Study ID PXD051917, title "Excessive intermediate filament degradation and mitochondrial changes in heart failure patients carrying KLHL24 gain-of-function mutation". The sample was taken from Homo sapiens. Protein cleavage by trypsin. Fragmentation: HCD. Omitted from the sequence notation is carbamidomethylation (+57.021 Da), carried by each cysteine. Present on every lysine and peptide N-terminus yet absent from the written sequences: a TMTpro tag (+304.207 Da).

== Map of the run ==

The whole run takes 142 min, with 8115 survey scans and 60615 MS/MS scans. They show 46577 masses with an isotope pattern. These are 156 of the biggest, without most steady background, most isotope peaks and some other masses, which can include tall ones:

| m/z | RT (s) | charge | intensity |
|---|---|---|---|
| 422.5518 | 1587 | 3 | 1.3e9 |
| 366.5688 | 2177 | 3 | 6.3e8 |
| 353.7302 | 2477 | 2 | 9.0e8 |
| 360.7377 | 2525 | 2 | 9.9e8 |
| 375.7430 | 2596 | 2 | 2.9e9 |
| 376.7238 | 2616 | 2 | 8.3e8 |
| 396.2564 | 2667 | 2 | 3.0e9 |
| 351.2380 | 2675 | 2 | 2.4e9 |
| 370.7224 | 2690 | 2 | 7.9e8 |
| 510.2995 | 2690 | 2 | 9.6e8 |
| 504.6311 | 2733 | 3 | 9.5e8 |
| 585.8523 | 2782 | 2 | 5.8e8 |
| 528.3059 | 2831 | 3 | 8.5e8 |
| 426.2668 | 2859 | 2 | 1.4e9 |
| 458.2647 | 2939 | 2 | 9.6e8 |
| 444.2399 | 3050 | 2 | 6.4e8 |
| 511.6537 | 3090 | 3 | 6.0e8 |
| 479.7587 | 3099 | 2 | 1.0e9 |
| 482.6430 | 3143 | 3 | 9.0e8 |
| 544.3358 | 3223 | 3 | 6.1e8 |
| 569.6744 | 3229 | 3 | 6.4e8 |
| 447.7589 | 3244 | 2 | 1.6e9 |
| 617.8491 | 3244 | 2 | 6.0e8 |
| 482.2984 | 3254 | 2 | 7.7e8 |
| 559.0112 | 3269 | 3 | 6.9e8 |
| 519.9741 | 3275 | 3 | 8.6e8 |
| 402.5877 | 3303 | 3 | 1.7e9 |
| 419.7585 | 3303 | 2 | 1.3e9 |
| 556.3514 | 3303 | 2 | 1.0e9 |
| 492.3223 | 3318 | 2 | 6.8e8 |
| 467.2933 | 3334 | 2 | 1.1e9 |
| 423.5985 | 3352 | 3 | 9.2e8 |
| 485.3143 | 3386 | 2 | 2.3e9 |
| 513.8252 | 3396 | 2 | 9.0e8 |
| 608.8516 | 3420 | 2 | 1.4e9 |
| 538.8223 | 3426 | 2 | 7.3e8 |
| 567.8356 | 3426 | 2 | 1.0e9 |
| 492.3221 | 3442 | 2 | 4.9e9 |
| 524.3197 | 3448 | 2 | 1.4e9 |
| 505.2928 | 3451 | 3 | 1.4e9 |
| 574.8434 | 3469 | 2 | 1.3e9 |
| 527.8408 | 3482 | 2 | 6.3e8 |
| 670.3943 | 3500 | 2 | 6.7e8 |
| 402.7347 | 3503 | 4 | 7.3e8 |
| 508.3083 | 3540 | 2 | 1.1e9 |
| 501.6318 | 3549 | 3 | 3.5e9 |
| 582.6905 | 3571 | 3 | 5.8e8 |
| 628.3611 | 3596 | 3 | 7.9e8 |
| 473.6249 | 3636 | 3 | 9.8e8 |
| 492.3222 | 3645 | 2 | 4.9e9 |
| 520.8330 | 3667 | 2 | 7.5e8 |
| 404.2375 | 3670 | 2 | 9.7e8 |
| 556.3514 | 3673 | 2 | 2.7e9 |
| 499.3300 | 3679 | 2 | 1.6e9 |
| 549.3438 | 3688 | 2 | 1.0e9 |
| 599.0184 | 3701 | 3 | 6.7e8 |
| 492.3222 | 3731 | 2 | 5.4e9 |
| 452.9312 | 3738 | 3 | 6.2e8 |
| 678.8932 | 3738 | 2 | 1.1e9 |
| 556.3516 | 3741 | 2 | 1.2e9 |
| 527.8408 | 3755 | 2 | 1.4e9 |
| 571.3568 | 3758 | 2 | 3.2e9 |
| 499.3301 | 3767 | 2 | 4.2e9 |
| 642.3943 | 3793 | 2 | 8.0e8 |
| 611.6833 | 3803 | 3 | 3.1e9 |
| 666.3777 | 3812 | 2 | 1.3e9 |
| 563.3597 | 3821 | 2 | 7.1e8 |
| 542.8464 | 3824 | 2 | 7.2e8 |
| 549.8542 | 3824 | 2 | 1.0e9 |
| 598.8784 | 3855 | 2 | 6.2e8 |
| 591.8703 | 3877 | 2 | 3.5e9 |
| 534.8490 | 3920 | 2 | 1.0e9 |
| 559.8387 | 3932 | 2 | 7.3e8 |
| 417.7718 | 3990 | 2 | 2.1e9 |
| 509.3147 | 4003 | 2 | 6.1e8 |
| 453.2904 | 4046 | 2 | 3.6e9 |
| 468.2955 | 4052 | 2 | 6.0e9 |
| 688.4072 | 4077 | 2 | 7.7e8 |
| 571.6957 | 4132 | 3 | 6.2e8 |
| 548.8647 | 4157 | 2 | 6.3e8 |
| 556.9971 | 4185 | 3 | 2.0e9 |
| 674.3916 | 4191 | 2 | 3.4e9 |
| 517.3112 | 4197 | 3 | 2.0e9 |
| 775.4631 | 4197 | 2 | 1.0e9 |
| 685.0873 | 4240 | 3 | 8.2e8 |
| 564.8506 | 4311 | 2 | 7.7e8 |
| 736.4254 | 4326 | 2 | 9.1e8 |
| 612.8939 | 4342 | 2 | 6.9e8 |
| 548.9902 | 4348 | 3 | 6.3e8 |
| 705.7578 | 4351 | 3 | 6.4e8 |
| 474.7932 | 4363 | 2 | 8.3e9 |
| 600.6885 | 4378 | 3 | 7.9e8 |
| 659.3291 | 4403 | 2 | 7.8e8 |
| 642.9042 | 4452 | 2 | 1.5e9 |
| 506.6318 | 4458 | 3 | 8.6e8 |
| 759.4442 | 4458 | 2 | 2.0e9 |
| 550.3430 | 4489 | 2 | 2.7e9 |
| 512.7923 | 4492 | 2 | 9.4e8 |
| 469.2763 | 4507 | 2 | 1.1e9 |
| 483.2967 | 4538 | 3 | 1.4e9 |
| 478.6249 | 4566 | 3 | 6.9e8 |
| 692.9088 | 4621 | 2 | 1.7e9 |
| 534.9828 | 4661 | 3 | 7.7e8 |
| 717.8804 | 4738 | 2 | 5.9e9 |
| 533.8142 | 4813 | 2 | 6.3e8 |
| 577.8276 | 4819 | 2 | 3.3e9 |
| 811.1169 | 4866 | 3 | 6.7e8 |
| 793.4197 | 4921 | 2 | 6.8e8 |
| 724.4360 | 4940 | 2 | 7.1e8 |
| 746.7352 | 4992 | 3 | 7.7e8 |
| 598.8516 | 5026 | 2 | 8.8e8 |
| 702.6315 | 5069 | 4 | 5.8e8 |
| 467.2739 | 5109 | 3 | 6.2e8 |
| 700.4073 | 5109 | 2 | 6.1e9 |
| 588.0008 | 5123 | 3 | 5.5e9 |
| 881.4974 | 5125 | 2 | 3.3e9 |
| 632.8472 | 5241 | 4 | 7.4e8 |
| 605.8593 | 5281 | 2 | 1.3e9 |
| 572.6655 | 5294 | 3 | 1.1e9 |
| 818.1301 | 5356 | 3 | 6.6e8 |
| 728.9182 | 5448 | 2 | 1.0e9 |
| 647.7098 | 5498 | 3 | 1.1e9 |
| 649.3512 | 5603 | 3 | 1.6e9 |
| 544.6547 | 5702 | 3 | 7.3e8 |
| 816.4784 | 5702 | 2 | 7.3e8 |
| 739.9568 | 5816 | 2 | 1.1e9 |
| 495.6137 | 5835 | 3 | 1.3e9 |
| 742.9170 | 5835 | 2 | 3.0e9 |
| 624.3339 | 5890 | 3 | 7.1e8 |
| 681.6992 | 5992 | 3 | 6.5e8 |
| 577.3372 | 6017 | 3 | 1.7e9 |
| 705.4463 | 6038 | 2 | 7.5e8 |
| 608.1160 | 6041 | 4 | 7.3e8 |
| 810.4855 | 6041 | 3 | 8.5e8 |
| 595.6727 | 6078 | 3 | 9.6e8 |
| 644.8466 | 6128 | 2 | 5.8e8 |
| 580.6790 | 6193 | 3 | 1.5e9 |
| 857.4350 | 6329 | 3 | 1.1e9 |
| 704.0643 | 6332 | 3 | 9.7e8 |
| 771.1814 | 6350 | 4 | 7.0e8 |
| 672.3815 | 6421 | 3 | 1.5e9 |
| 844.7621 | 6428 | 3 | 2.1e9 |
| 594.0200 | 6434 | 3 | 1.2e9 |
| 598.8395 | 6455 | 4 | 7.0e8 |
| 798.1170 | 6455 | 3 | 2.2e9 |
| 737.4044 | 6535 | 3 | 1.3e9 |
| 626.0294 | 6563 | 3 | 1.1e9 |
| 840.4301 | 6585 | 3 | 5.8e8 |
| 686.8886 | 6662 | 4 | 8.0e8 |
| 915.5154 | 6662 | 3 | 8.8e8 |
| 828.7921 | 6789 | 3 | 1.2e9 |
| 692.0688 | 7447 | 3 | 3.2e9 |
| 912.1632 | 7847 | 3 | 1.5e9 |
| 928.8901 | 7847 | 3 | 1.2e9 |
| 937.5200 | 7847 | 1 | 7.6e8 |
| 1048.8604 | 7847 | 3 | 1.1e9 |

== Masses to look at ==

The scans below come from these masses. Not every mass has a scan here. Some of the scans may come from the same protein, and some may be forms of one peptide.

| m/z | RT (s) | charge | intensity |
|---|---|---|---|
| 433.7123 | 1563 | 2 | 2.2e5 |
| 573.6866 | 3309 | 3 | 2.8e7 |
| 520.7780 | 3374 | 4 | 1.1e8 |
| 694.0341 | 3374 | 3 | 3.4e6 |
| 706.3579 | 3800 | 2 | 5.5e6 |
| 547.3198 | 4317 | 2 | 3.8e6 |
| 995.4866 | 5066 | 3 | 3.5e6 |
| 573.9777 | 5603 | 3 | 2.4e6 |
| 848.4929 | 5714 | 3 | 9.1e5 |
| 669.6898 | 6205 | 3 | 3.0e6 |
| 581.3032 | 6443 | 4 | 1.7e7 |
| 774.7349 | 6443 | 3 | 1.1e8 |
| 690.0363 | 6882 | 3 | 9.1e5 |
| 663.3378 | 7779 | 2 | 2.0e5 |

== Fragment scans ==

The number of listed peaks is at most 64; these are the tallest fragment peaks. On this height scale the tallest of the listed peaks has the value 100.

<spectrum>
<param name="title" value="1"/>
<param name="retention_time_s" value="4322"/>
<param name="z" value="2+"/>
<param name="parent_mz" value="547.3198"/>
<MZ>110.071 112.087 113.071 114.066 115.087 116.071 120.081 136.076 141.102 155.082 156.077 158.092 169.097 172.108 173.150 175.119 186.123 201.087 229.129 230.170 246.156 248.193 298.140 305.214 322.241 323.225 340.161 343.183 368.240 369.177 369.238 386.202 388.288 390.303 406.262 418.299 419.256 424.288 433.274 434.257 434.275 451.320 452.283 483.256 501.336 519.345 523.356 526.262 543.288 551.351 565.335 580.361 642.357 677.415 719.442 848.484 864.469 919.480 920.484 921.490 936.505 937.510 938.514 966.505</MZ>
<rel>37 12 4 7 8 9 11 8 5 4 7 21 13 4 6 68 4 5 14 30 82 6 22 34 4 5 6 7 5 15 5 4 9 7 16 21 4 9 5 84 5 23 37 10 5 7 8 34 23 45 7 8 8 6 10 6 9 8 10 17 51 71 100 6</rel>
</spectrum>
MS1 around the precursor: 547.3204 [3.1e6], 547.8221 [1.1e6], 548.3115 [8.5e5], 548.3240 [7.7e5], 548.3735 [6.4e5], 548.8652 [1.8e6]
Peaks accounted for:
  112.087 imm(R-NH3)
  120.081 imm(F)
  158.092 y1-NH3
  175.119 y1
  229.129 y2-NH3
  246.156 y2
  298.140 int(PAE)
  305.214 whole tag
  369.177 int(PAEA)
  424.288 a1
  452.283 b1
  523.356 a2
  526.262 y5-NH3
  543.288 y5
  551.351 b2
  642.357 y6
  719.442 b4
  848.484 b5
Candidate: FVPAEAR (confidence 0.95)
Source protein: Large subunit GTPase 1 homolog (LSG1, Q9H089)

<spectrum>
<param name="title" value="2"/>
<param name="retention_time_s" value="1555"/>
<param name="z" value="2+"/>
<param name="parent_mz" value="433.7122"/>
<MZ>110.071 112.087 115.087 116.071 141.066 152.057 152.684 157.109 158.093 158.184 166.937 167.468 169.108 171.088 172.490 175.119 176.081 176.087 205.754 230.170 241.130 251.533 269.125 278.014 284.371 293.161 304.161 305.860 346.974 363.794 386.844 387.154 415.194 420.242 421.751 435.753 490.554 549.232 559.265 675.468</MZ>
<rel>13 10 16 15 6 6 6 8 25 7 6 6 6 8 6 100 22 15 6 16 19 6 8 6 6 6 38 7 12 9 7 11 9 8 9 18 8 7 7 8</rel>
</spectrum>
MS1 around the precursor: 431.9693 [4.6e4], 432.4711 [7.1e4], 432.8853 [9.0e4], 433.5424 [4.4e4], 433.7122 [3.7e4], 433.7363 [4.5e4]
Peaks accounted for: none made
Candidate: unknown

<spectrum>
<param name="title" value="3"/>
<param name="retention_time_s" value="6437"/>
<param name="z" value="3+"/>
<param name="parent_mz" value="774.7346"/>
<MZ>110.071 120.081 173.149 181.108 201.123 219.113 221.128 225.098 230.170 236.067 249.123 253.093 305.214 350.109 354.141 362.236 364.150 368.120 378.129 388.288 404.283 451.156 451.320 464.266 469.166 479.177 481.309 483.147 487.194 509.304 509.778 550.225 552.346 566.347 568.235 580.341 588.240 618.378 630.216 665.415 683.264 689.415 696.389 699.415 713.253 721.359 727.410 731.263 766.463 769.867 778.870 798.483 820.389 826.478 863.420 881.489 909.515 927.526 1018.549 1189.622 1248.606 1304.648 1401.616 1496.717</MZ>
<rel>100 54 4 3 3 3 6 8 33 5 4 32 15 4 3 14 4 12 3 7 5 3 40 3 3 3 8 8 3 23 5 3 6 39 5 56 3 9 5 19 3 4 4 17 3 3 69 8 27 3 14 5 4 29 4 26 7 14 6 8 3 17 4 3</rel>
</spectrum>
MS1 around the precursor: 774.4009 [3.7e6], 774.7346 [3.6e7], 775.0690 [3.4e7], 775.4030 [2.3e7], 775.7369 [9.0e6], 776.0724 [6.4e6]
Peaks accounted for:
  110.071 imm(H)
  120.081 imm(F)
  201.123 int(VT)
  219.113 int(FA)
  221.128 int(TF-CO)
  225.098 int(DH-CO)
  249.123 int(TF)
  253.093 int(DH)
  305.214 whole tag
  354.141 int(HDT)
  362.236 b1
  364.150 int(TFD)
  368.120 int(DDH)
  378.129 int(FDD)
  451.320 y1
  469.166 int(DHDT)
  479.177 int(TFDD)
  481.309 a2
  483.147 int(DDHD)
  509.304 b2
  509.778 y6^2
  552.346 a3
  566.347 y2
  580.341 b3
  665.415 y3
  699.415 a4
  721.359 b10^2
  727.410 b4
  766.463 y4
  769.867 b11-H2O^2
  778.870 b11^2
  798.483 a5
  820.389 b12-H2O^2
  826.478 b5
  863.420 y12-NH3^2
  881.489 y5
  909.515 b6-H2O
  927.526 b6
  1018.549 y6
  1189.622 b8
  1248.606 y8
  1304.648 b9
  1496.717 y10
Candidate: GFAFVTFDDHDTVDK (confidence 0.99)
Source protein: Heterogeneous nuclear ribonucleoprotein A3 (HNRNPA3, P51991)

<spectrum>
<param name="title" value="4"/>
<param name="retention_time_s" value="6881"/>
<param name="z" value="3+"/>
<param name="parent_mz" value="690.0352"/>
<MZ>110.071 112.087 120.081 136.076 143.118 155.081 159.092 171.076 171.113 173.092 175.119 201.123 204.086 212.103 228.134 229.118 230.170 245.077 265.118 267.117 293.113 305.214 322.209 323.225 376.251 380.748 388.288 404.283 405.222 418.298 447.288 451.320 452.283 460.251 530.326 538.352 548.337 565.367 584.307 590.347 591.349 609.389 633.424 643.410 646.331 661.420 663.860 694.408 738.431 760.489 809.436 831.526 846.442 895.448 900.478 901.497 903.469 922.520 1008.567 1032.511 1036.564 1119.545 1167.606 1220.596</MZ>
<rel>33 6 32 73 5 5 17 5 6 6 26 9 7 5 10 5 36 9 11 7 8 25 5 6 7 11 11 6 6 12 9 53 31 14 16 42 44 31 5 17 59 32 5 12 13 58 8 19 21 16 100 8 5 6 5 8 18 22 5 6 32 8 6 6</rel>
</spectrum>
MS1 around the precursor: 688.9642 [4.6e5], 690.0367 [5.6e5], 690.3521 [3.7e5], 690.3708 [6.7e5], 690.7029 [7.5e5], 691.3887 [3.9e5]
Peaks accounted for:
  120.081 imm(F)
  136.076 imm(Y)
  201.123 int(DL-CO)
  228.134 int(LN)
  229.118 int(DL)
  245.077 int(ED)
  265.118 int(YE-CO)
  293.113 int(YE)
  305.214 whole tag
  451.320 y1
  452.283 b1
  538.352 y2
  565.367 b2
  609.389 y3
  694.408 b3
  738.431 y4
  809.436 b4
  901.497 y5
  922.520 b5
  1008.567 a6
  1036.564 b6
  1167.606 b7
Candidate: FIEDLNMYEASK (confidence 0.99)
Source protein: LIM domain-containing protein 1 (LIMD1, Q9UGP4)

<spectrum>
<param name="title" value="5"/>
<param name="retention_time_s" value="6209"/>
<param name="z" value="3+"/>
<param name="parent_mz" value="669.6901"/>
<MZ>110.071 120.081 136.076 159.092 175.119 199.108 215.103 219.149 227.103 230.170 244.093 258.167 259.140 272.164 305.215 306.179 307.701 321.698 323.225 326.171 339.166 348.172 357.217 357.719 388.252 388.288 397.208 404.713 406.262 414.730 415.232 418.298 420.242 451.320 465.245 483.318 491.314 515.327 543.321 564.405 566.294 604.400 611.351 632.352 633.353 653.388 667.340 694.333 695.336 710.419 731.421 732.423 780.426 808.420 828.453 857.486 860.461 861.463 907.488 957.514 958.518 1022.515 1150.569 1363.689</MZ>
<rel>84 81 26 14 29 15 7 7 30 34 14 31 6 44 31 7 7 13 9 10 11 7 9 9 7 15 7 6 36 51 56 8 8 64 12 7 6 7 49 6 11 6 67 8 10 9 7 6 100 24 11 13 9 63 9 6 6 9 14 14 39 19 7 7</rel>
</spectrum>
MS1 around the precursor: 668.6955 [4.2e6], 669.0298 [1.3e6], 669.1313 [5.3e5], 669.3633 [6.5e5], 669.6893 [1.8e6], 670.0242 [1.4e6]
Peaks accounted for:
  120.081 imm(F)
  305.215 whole tag
  306.179 y2^2
  451.320 y1
  465.245 b1
  566.294 b2
  611.351 y2
  667.340 a3
  695.336 b3
  710.419 y3
  780.426 a4
  808.420 b4
  857.486 y4
  907.488 b5
  1022.515 b6
  1150.569 b7
Candidate: CTEIVDQFVCK (confidence 0.99)
Source protein: Protein Wnt-5a (WNT5A, P41221)
Further peaks fit a co-eluting peptide: THVADFAPEVAWVTR [z=3] - y1 175.119, b2 543.321, y5 632.352, y6 731.421, b5 828.453, y7 860.461, y8 957.514

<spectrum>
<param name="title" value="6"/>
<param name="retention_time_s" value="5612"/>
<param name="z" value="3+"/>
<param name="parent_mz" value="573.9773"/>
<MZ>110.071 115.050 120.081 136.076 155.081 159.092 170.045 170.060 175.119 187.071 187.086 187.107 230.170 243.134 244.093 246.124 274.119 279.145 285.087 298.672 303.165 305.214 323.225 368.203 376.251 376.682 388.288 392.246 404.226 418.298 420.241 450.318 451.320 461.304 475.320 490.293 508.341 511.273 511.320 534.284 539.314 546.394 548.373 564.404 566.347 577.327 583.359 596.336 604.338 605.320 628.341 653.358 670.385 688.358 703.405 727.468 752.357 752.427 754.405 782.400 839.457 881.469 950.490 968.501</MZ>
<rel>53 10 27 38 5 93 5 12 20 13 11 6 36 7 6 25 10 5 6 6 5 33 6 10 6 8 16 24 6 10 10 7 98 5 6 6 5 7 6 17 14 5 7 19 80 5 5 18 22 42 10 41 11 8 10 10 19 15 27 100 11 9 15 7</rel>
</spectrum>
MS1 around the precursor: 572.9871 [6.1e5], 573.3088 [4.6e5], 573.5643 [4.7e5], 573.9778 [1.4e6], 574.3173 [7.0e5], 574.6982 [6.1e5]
Peaks accounted for:
  115.050 int(GG)
  120.081 imm(F)
  159.092 imm(W)
  187.071 int(GE)
  187.107 int(VS)
  244.093 int(GGE)
  246.124 int(SW-CO)
  274.119 int(SW)
  305.214 whole tag
  368.203 y3-NH3^2
  392.246 b1
  451.320 y1
  511.320 a2
  534.284 y6^2
  539.314 b2
  566.347 y2
  596.336 b3
  653.358 b4
  752.427 y3
  754.405 a5
  782.400 b5
  839.457 y4
  881.469 b6
  950.490 b7-H2O
  968.501 b7
Candidate: SFGGEVSWDK (confidence 0.99)
Source protein: Pescadillo homolog (PES1, O00541)

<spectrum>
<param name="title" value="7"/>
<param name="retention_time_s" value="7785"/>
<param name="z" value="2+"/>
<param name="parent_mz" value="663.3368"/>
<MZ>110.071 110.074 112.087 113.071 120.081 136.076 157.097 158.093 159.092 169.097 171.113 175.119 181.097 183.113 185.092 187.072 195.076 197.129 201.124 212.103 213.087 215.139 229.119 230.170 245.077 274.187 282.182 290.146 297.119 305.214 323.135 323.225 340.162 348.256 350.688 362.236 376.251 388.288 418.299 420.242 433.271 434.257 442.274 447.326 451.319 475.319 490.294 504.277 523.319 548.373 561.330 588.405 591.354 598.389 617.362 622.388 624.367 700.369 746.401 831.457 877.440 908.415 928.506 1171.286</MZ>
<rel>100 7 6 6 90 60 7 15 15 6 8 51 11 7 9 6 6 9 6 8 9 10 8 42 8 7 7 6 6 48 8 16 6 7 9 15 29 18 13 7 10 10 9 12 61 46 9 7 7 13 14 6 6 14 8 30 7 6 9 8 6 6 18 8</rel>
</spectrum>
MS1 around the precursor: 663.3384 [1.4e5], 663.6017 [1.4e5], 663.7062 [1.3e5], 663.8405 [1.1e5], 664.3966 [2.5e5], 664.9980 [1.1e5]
Peaks accounted for: none made
Candidate: unassigned

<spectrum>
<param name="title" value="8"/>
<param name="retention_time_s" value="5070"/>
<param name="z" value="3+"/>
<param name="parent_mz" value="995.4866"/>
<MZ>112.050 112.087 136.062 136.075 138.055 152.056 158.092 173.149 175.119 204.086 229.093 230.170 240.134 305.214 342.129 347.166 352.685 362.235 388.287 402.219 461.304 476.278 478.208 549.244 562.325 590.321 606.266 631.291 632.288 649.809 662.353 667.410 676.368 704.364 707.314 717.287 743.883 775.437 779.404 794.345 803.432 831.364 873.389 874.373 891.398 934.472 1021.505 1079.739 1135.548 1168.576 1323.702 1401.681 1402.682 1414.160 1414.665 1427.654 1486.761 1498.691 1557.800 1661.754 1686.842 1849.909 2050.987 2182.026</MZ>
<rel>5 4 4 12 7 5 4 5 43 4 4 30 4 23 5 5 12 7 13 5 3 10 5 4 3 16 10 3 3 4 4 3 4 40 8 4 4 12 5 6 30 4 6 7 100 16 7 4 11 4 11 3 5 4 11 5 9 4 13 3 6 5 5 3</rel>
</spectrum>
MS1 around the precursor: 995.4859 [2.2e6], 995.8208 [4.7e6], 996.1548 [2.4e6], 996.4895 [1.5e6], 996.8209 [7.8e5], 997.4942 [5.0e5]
Peaks accounted for:
  112.087 imm(R-NH3)
  136.075 imm(Y)
  158.092 y1-NH3
  175.119 y1
  229.093 int(NN)
  305.214 whole tag
  347.166 y3
  362.235 b1
  476.278 b2
  478.208 y4
  549.244 y5
  562.325 a3
  590.321 b3
  606.266 y6
  662.353 y10^2
  667.410 int(AYK)
  676.368 a4
  704.364 b4
  707.314 y7
  743.883 y11^2
  775.437 a5
  779.404 y12^2
  794.345 y8
  803.432 b5
  873.389 y9-H2O
  874.373 y9-NH3
  891.398 y9
  934.472 b6
  1021.505 b7
  1135.548 b8
  1323.702 y10
  1427.654 b10
  1486.761 y11
  1498.691 b11
  1557.800 y12
  1661.754 b12
  1686.842 y13
  1849.909 y14
  2050.987 y16
  2182.026 y17
Candidate: GNNNVMSNYEAYKPSTGAMGDR (confidence 0.99)
Source protein: ATP-dependent RNA helicase DDX42 (DDX42, Q86XP3)

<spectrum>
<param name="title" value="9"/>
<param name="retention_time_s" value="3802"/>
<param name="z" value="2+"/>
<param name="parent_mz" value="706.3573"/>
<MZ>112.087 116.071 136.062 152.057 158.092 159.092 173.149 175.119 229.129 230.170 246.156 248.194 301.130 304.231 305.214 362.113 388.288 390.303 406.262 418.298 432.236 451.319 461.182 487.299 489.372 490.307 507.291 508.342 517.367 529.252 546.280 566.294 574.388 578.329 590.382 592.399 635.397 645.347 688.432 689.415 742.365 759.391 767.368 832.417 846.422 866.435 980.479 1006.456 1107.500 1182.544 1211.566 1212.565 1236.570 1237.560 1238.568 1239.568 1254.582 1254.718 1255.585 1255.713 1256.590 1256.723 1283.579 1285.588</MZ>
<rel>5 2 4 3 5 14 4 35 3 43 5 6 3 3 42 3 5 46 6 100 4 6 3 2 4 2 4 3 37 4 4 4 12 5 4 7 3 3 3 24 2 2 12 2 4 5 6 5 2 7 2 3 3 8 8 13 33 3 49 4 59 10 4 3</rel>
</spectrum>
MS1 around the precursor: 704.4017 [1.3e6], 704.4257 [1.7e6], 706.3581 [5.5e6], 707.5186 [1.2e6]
Peaks accounted for:
  112.087 imm(R-NH3)
  158.092 y1-NH3
  159.092 imm(W)
  175.119 y1
  229.129 y2-NH3
  246.156 y2
  305.214 whole tag
  406.262 b1
  432.236 y3
  529.252 y4-NH3
  546.280 y4
  566.294 b2
  645.347 y5
  742.365 y6-NH3
  759.391 y6
  767.368 b4
  846.422 y7
  866.435 b5
  980.479 b6
  1006.456 y8
Candidate: TCSNVNWAR (confidence 0.99)
Source protein: Zinc finger Ran-binding domain-containing protein 2 (ZRANB2, O95218)

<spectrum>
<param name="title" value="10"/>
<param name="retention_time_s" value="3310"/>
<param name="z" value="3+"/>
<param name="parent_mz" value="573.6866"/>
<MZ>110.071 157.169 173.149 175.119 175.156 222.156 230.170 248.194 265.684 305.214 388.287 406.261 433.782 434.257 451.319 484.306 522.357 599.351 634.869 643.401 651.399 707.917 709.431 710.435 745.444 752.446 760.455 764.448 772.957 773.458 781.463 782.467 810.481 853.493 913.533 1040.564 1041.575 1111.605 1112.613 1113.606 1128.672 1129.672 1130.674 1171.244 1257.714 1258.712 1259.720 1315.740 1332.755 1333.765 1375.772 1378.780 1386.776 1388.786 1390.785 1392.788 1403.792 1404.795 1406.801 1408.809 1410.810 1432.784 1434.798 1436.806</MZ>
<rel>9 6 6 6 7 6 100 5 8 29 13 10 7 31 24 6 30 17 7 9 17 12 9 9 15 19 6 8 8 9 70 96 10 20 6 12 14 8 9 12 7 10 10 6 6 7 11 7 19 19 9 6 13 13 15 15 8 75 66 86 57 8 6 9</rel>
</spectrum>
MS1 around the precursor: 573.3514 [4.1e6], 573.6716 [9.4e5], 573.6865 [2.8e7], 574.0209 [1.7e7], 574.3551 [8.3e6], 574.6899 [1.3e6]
Peaks accounted for:
  305.214 whole tag
  406.261 a1
  433.782 b2^2
  434.257 b1
  451.319 y1
  484.306 b3^2
  522.357 y2
  599.351 b5^2
  634.869 b6^2
  643.401 y6^2
  651.399 y3
  752.446 y4
  853.493 y5
Candidate: EKTTEAK (confidence 0.99)
Source protein: Zinc finger Ran-binding domain-containing protein 2 (ZRANB2, O95218)

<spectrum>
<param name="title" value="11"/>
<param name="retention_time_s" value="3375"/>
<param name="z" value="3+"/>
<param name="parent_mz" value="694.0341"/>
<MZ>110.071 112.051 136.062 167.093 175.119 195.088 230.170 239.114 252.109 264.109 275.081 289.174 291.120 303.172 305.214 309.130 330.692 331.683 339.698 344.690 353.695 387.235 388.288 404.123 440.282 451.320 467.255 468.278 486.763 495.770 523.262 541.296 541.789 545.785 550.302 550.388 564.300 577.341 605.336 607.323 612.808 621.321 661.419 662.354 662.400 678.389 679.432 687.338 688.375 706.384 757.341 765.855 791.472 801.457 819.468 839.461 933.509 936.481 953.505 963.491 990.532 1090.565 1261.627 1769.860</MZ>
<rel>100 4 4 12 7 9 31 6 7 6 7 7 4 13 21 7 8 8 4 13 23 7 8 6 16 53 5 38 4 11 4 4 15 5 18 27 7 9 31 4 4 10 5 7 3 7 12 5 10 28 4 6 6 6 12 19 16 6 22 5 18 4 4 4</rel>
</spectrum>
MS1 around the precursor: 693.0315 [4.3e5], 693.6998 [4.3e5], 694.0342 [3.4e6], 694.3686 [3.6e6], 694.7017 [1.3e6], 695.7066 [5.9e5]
Peaks accounted for:
  110.071 imm(H)
  167.093 int(GH-CO)
  195.088 int(GH)
  239.114 int(HT)
  252.109 int(HN)
  275.081 int(NC)
  303.172 b2^2
  305.214 whole tag
  309.130 int(NGH)
  344.690 b3-H2O^2
  353.695 b3^2
  404.123 int(NCE)
  440.282 a1
  451.320 y1
  467.255 b5^2
  468.278 b1
  486.763 b6-H2O^2
  495.770 b6^2
  545.785 y6^2
  550.388 y2
  564.300 b7^2
  577.341 a2
  605.336 b2
  612.808 b8-NH3^2
  621.321 b8^2
  661.419 y3-H2O
  662.400 y3-NH3
  678.389 a3
  679.432 y3
  688.375 b3-H2O
  706.384 b3
  757.341 b10-NH3^2
  765.855 b10^2
  791.472 a4
  801.457 b4-H2O
  819.468 b4
  839.461 y4
  933.509 b5
  936.481 y5-NH3
  953.505 y5
  990.532 b6
  1090.565 y6
  1261.627 y8
Candidate: YHTINGHNCEVK (confidence 0.99)
Source protein: Heterogeneous nuclear ribonucleoprotein A3 (HNRNPA3, P51991)

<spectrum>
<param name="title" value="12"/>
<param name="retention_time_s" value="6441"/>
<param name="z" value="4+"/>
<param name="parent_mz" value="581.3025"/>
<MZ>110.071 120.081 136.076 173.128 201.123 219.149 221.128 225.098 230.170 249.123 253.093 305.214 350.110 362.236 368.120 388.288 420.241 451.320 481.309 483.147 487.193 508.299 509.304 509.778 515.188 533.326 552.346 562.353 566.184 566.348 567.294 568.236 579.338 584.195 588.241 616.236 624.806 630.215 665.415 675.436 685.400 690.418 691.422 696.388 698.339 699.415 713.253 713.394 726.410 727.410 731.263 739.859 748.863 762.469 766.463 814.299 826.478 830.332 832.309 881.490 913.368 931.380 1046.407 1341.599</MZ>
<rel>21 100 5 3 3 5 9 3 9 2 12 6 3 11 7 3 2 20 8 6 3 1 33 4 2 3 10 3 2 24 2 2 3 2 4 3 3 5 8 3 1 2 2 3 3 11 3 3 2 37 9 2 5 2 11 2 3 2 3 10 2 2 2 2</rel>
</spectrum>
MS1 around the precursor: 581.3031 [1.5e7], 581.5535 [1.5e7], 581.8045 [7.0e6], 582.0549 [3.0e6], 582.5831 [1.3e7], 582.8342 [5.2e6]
The same neutral mass as scan 3, at another charge and at about the same time. Recurring here: that scan's b4, b5, y1, y2, y3, y4, y5 and y6^2.
Peaks accounted for:
  110.071 imm(H)
  120.081 imm(F)
  173.128 int(VT-CO)
  201.123 int(VT)
  221.128 int(TF-CO)
  225.098 int(DH-CO)
  249.123 int(TF)
  253.093 int(DH)
  305.214 whole tag
  362.236 b1
  368.120 int(DDH)
  451.320 y1
  481.309 a2
  483.147 int(DDHD)
  509.304 b2
  509.778 y6^2
  515.188 int(FDDH)
  552.346 a3
  566.348 y2
  567.294 y7^2
  624.806 y8^2
  665.415 y3
  698.339 y9^2
  699.415 a4
  727.410 b4
  739.859 y10-H2O^2
  748.863 y10^2
  766.463 y4
  826.478 b5
  881.490 y5
Candidate: GFAFVTFDDHDTVDK (confidence 0.99)
Source protein: Heterogeneous nuclear ribonucleoprotein A3 (HNRNPA3, P51991)

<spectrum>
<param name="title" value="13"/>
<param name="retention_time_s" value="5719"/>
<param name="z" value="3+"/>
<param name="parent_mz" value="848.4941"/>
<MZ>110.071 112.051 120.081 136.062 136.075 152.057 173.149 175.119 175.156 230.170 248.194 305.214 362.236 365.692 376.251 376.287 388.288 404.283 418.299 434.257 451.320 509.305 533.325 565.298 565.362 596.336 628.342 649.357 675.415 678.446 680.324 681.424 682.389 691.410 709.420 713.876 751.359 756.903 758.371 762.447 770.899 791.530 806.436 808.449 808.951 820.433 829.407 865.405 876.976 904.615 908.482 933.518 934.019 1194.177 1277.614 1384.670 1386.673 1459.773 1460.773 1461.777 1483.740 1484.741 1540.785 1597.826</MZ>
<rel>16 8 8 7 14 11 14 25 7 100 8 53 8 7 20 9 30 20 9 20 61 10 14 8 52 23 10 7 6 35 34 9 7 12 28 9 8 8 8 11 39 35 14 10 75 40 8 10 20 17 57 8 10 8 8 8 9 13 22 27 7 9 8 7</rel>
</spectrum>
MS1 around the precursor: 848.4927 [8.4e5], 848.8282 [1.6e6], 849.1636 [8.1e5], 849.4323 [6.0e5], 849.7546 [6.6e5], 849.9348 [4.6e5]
Peaks accounted for:
  305.214 whole tag
  434.257 b1
  451.320 y1
  565.298 b2
  565.362 y2
  649.357 b6^2
  678.446 y3
  680.324 b3
  713.876 b7^2
  751.359 b4
  770.899 b8^2
  791.530 y4
  820.433 b9^2
  865.405 b5
  876.976 b10^2
  904.615 y5
  933.518 b11^2
  934.019 b11^2 13C
  1540.785 b8
Candidate: EMDANKENVILINK (confidence 0.99)
Source protein: Large subunit GTPase 1 homolog (LSG1, Q9H089)

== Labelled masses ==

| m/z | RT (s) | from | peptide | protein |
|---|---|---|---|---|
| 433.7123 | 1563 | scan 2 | unassigned | - |
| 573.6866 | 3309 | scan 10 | EKTTEAK | ZRANB2 |
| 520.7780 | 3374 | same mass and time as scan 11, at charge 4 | YHTINGHNCEVK | HNRNPA3 |
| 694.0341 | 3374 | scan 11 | YHTINGHNCEVK | HNRNPA3 |
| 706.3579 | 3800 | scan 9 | TCSNVNWAR | ZRANB2 |
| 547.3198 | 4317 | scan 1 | FVPAEAR | LSG1 |
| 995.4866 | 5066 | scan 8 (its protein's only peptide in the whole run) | GNNNVMSNYEAYKPSTGAMGDR | DDX42 (rests on one peptide) |
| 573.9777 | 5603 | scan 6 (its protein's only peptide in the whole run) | SFGGEVSWDK | PES1 (rests on one peptide) |
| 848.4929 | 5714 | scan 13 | EMDANKENVILINK | LSG1 |
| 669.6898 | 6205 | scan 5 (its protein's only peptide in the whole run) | CTEIVDQFVCK | WNT5A (rests on one peptide) |
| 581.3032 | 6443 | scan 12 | GFAFVTFDDHDTVDK | HNRNPA3 |
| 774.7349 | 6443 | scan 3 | GFAFVTFDDHDTVDK | HNRNPA3 |
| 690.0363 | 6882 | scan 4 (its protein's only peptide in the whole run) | FIEDLNMYEASK | LIMD1 (rests on one peptide) |
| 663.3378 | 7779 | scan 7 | unassigned | - |

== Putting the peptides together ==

- Scans 1 and 13: 2 peptides of Large subunit GTPase 1 homolog (LSG1, Q9H089). These scans cover residues 82-88 and 200-213 of its 658 residues.
- Scans 3, 11 and 12: 2 peptides of Heterogeneous nuclear ribonucleoprotein A3 (HNRNPA3, P51991). These scans cover residues 168-182 and 188-199 of its 378 residues.
- Scans 9 and 10: 2 peptides of Zinc finger Ran-binding domain-containing protein 2 (ZRANB2, O95218). These scans cover residues 37-43 and 73-81 of its 330 residues.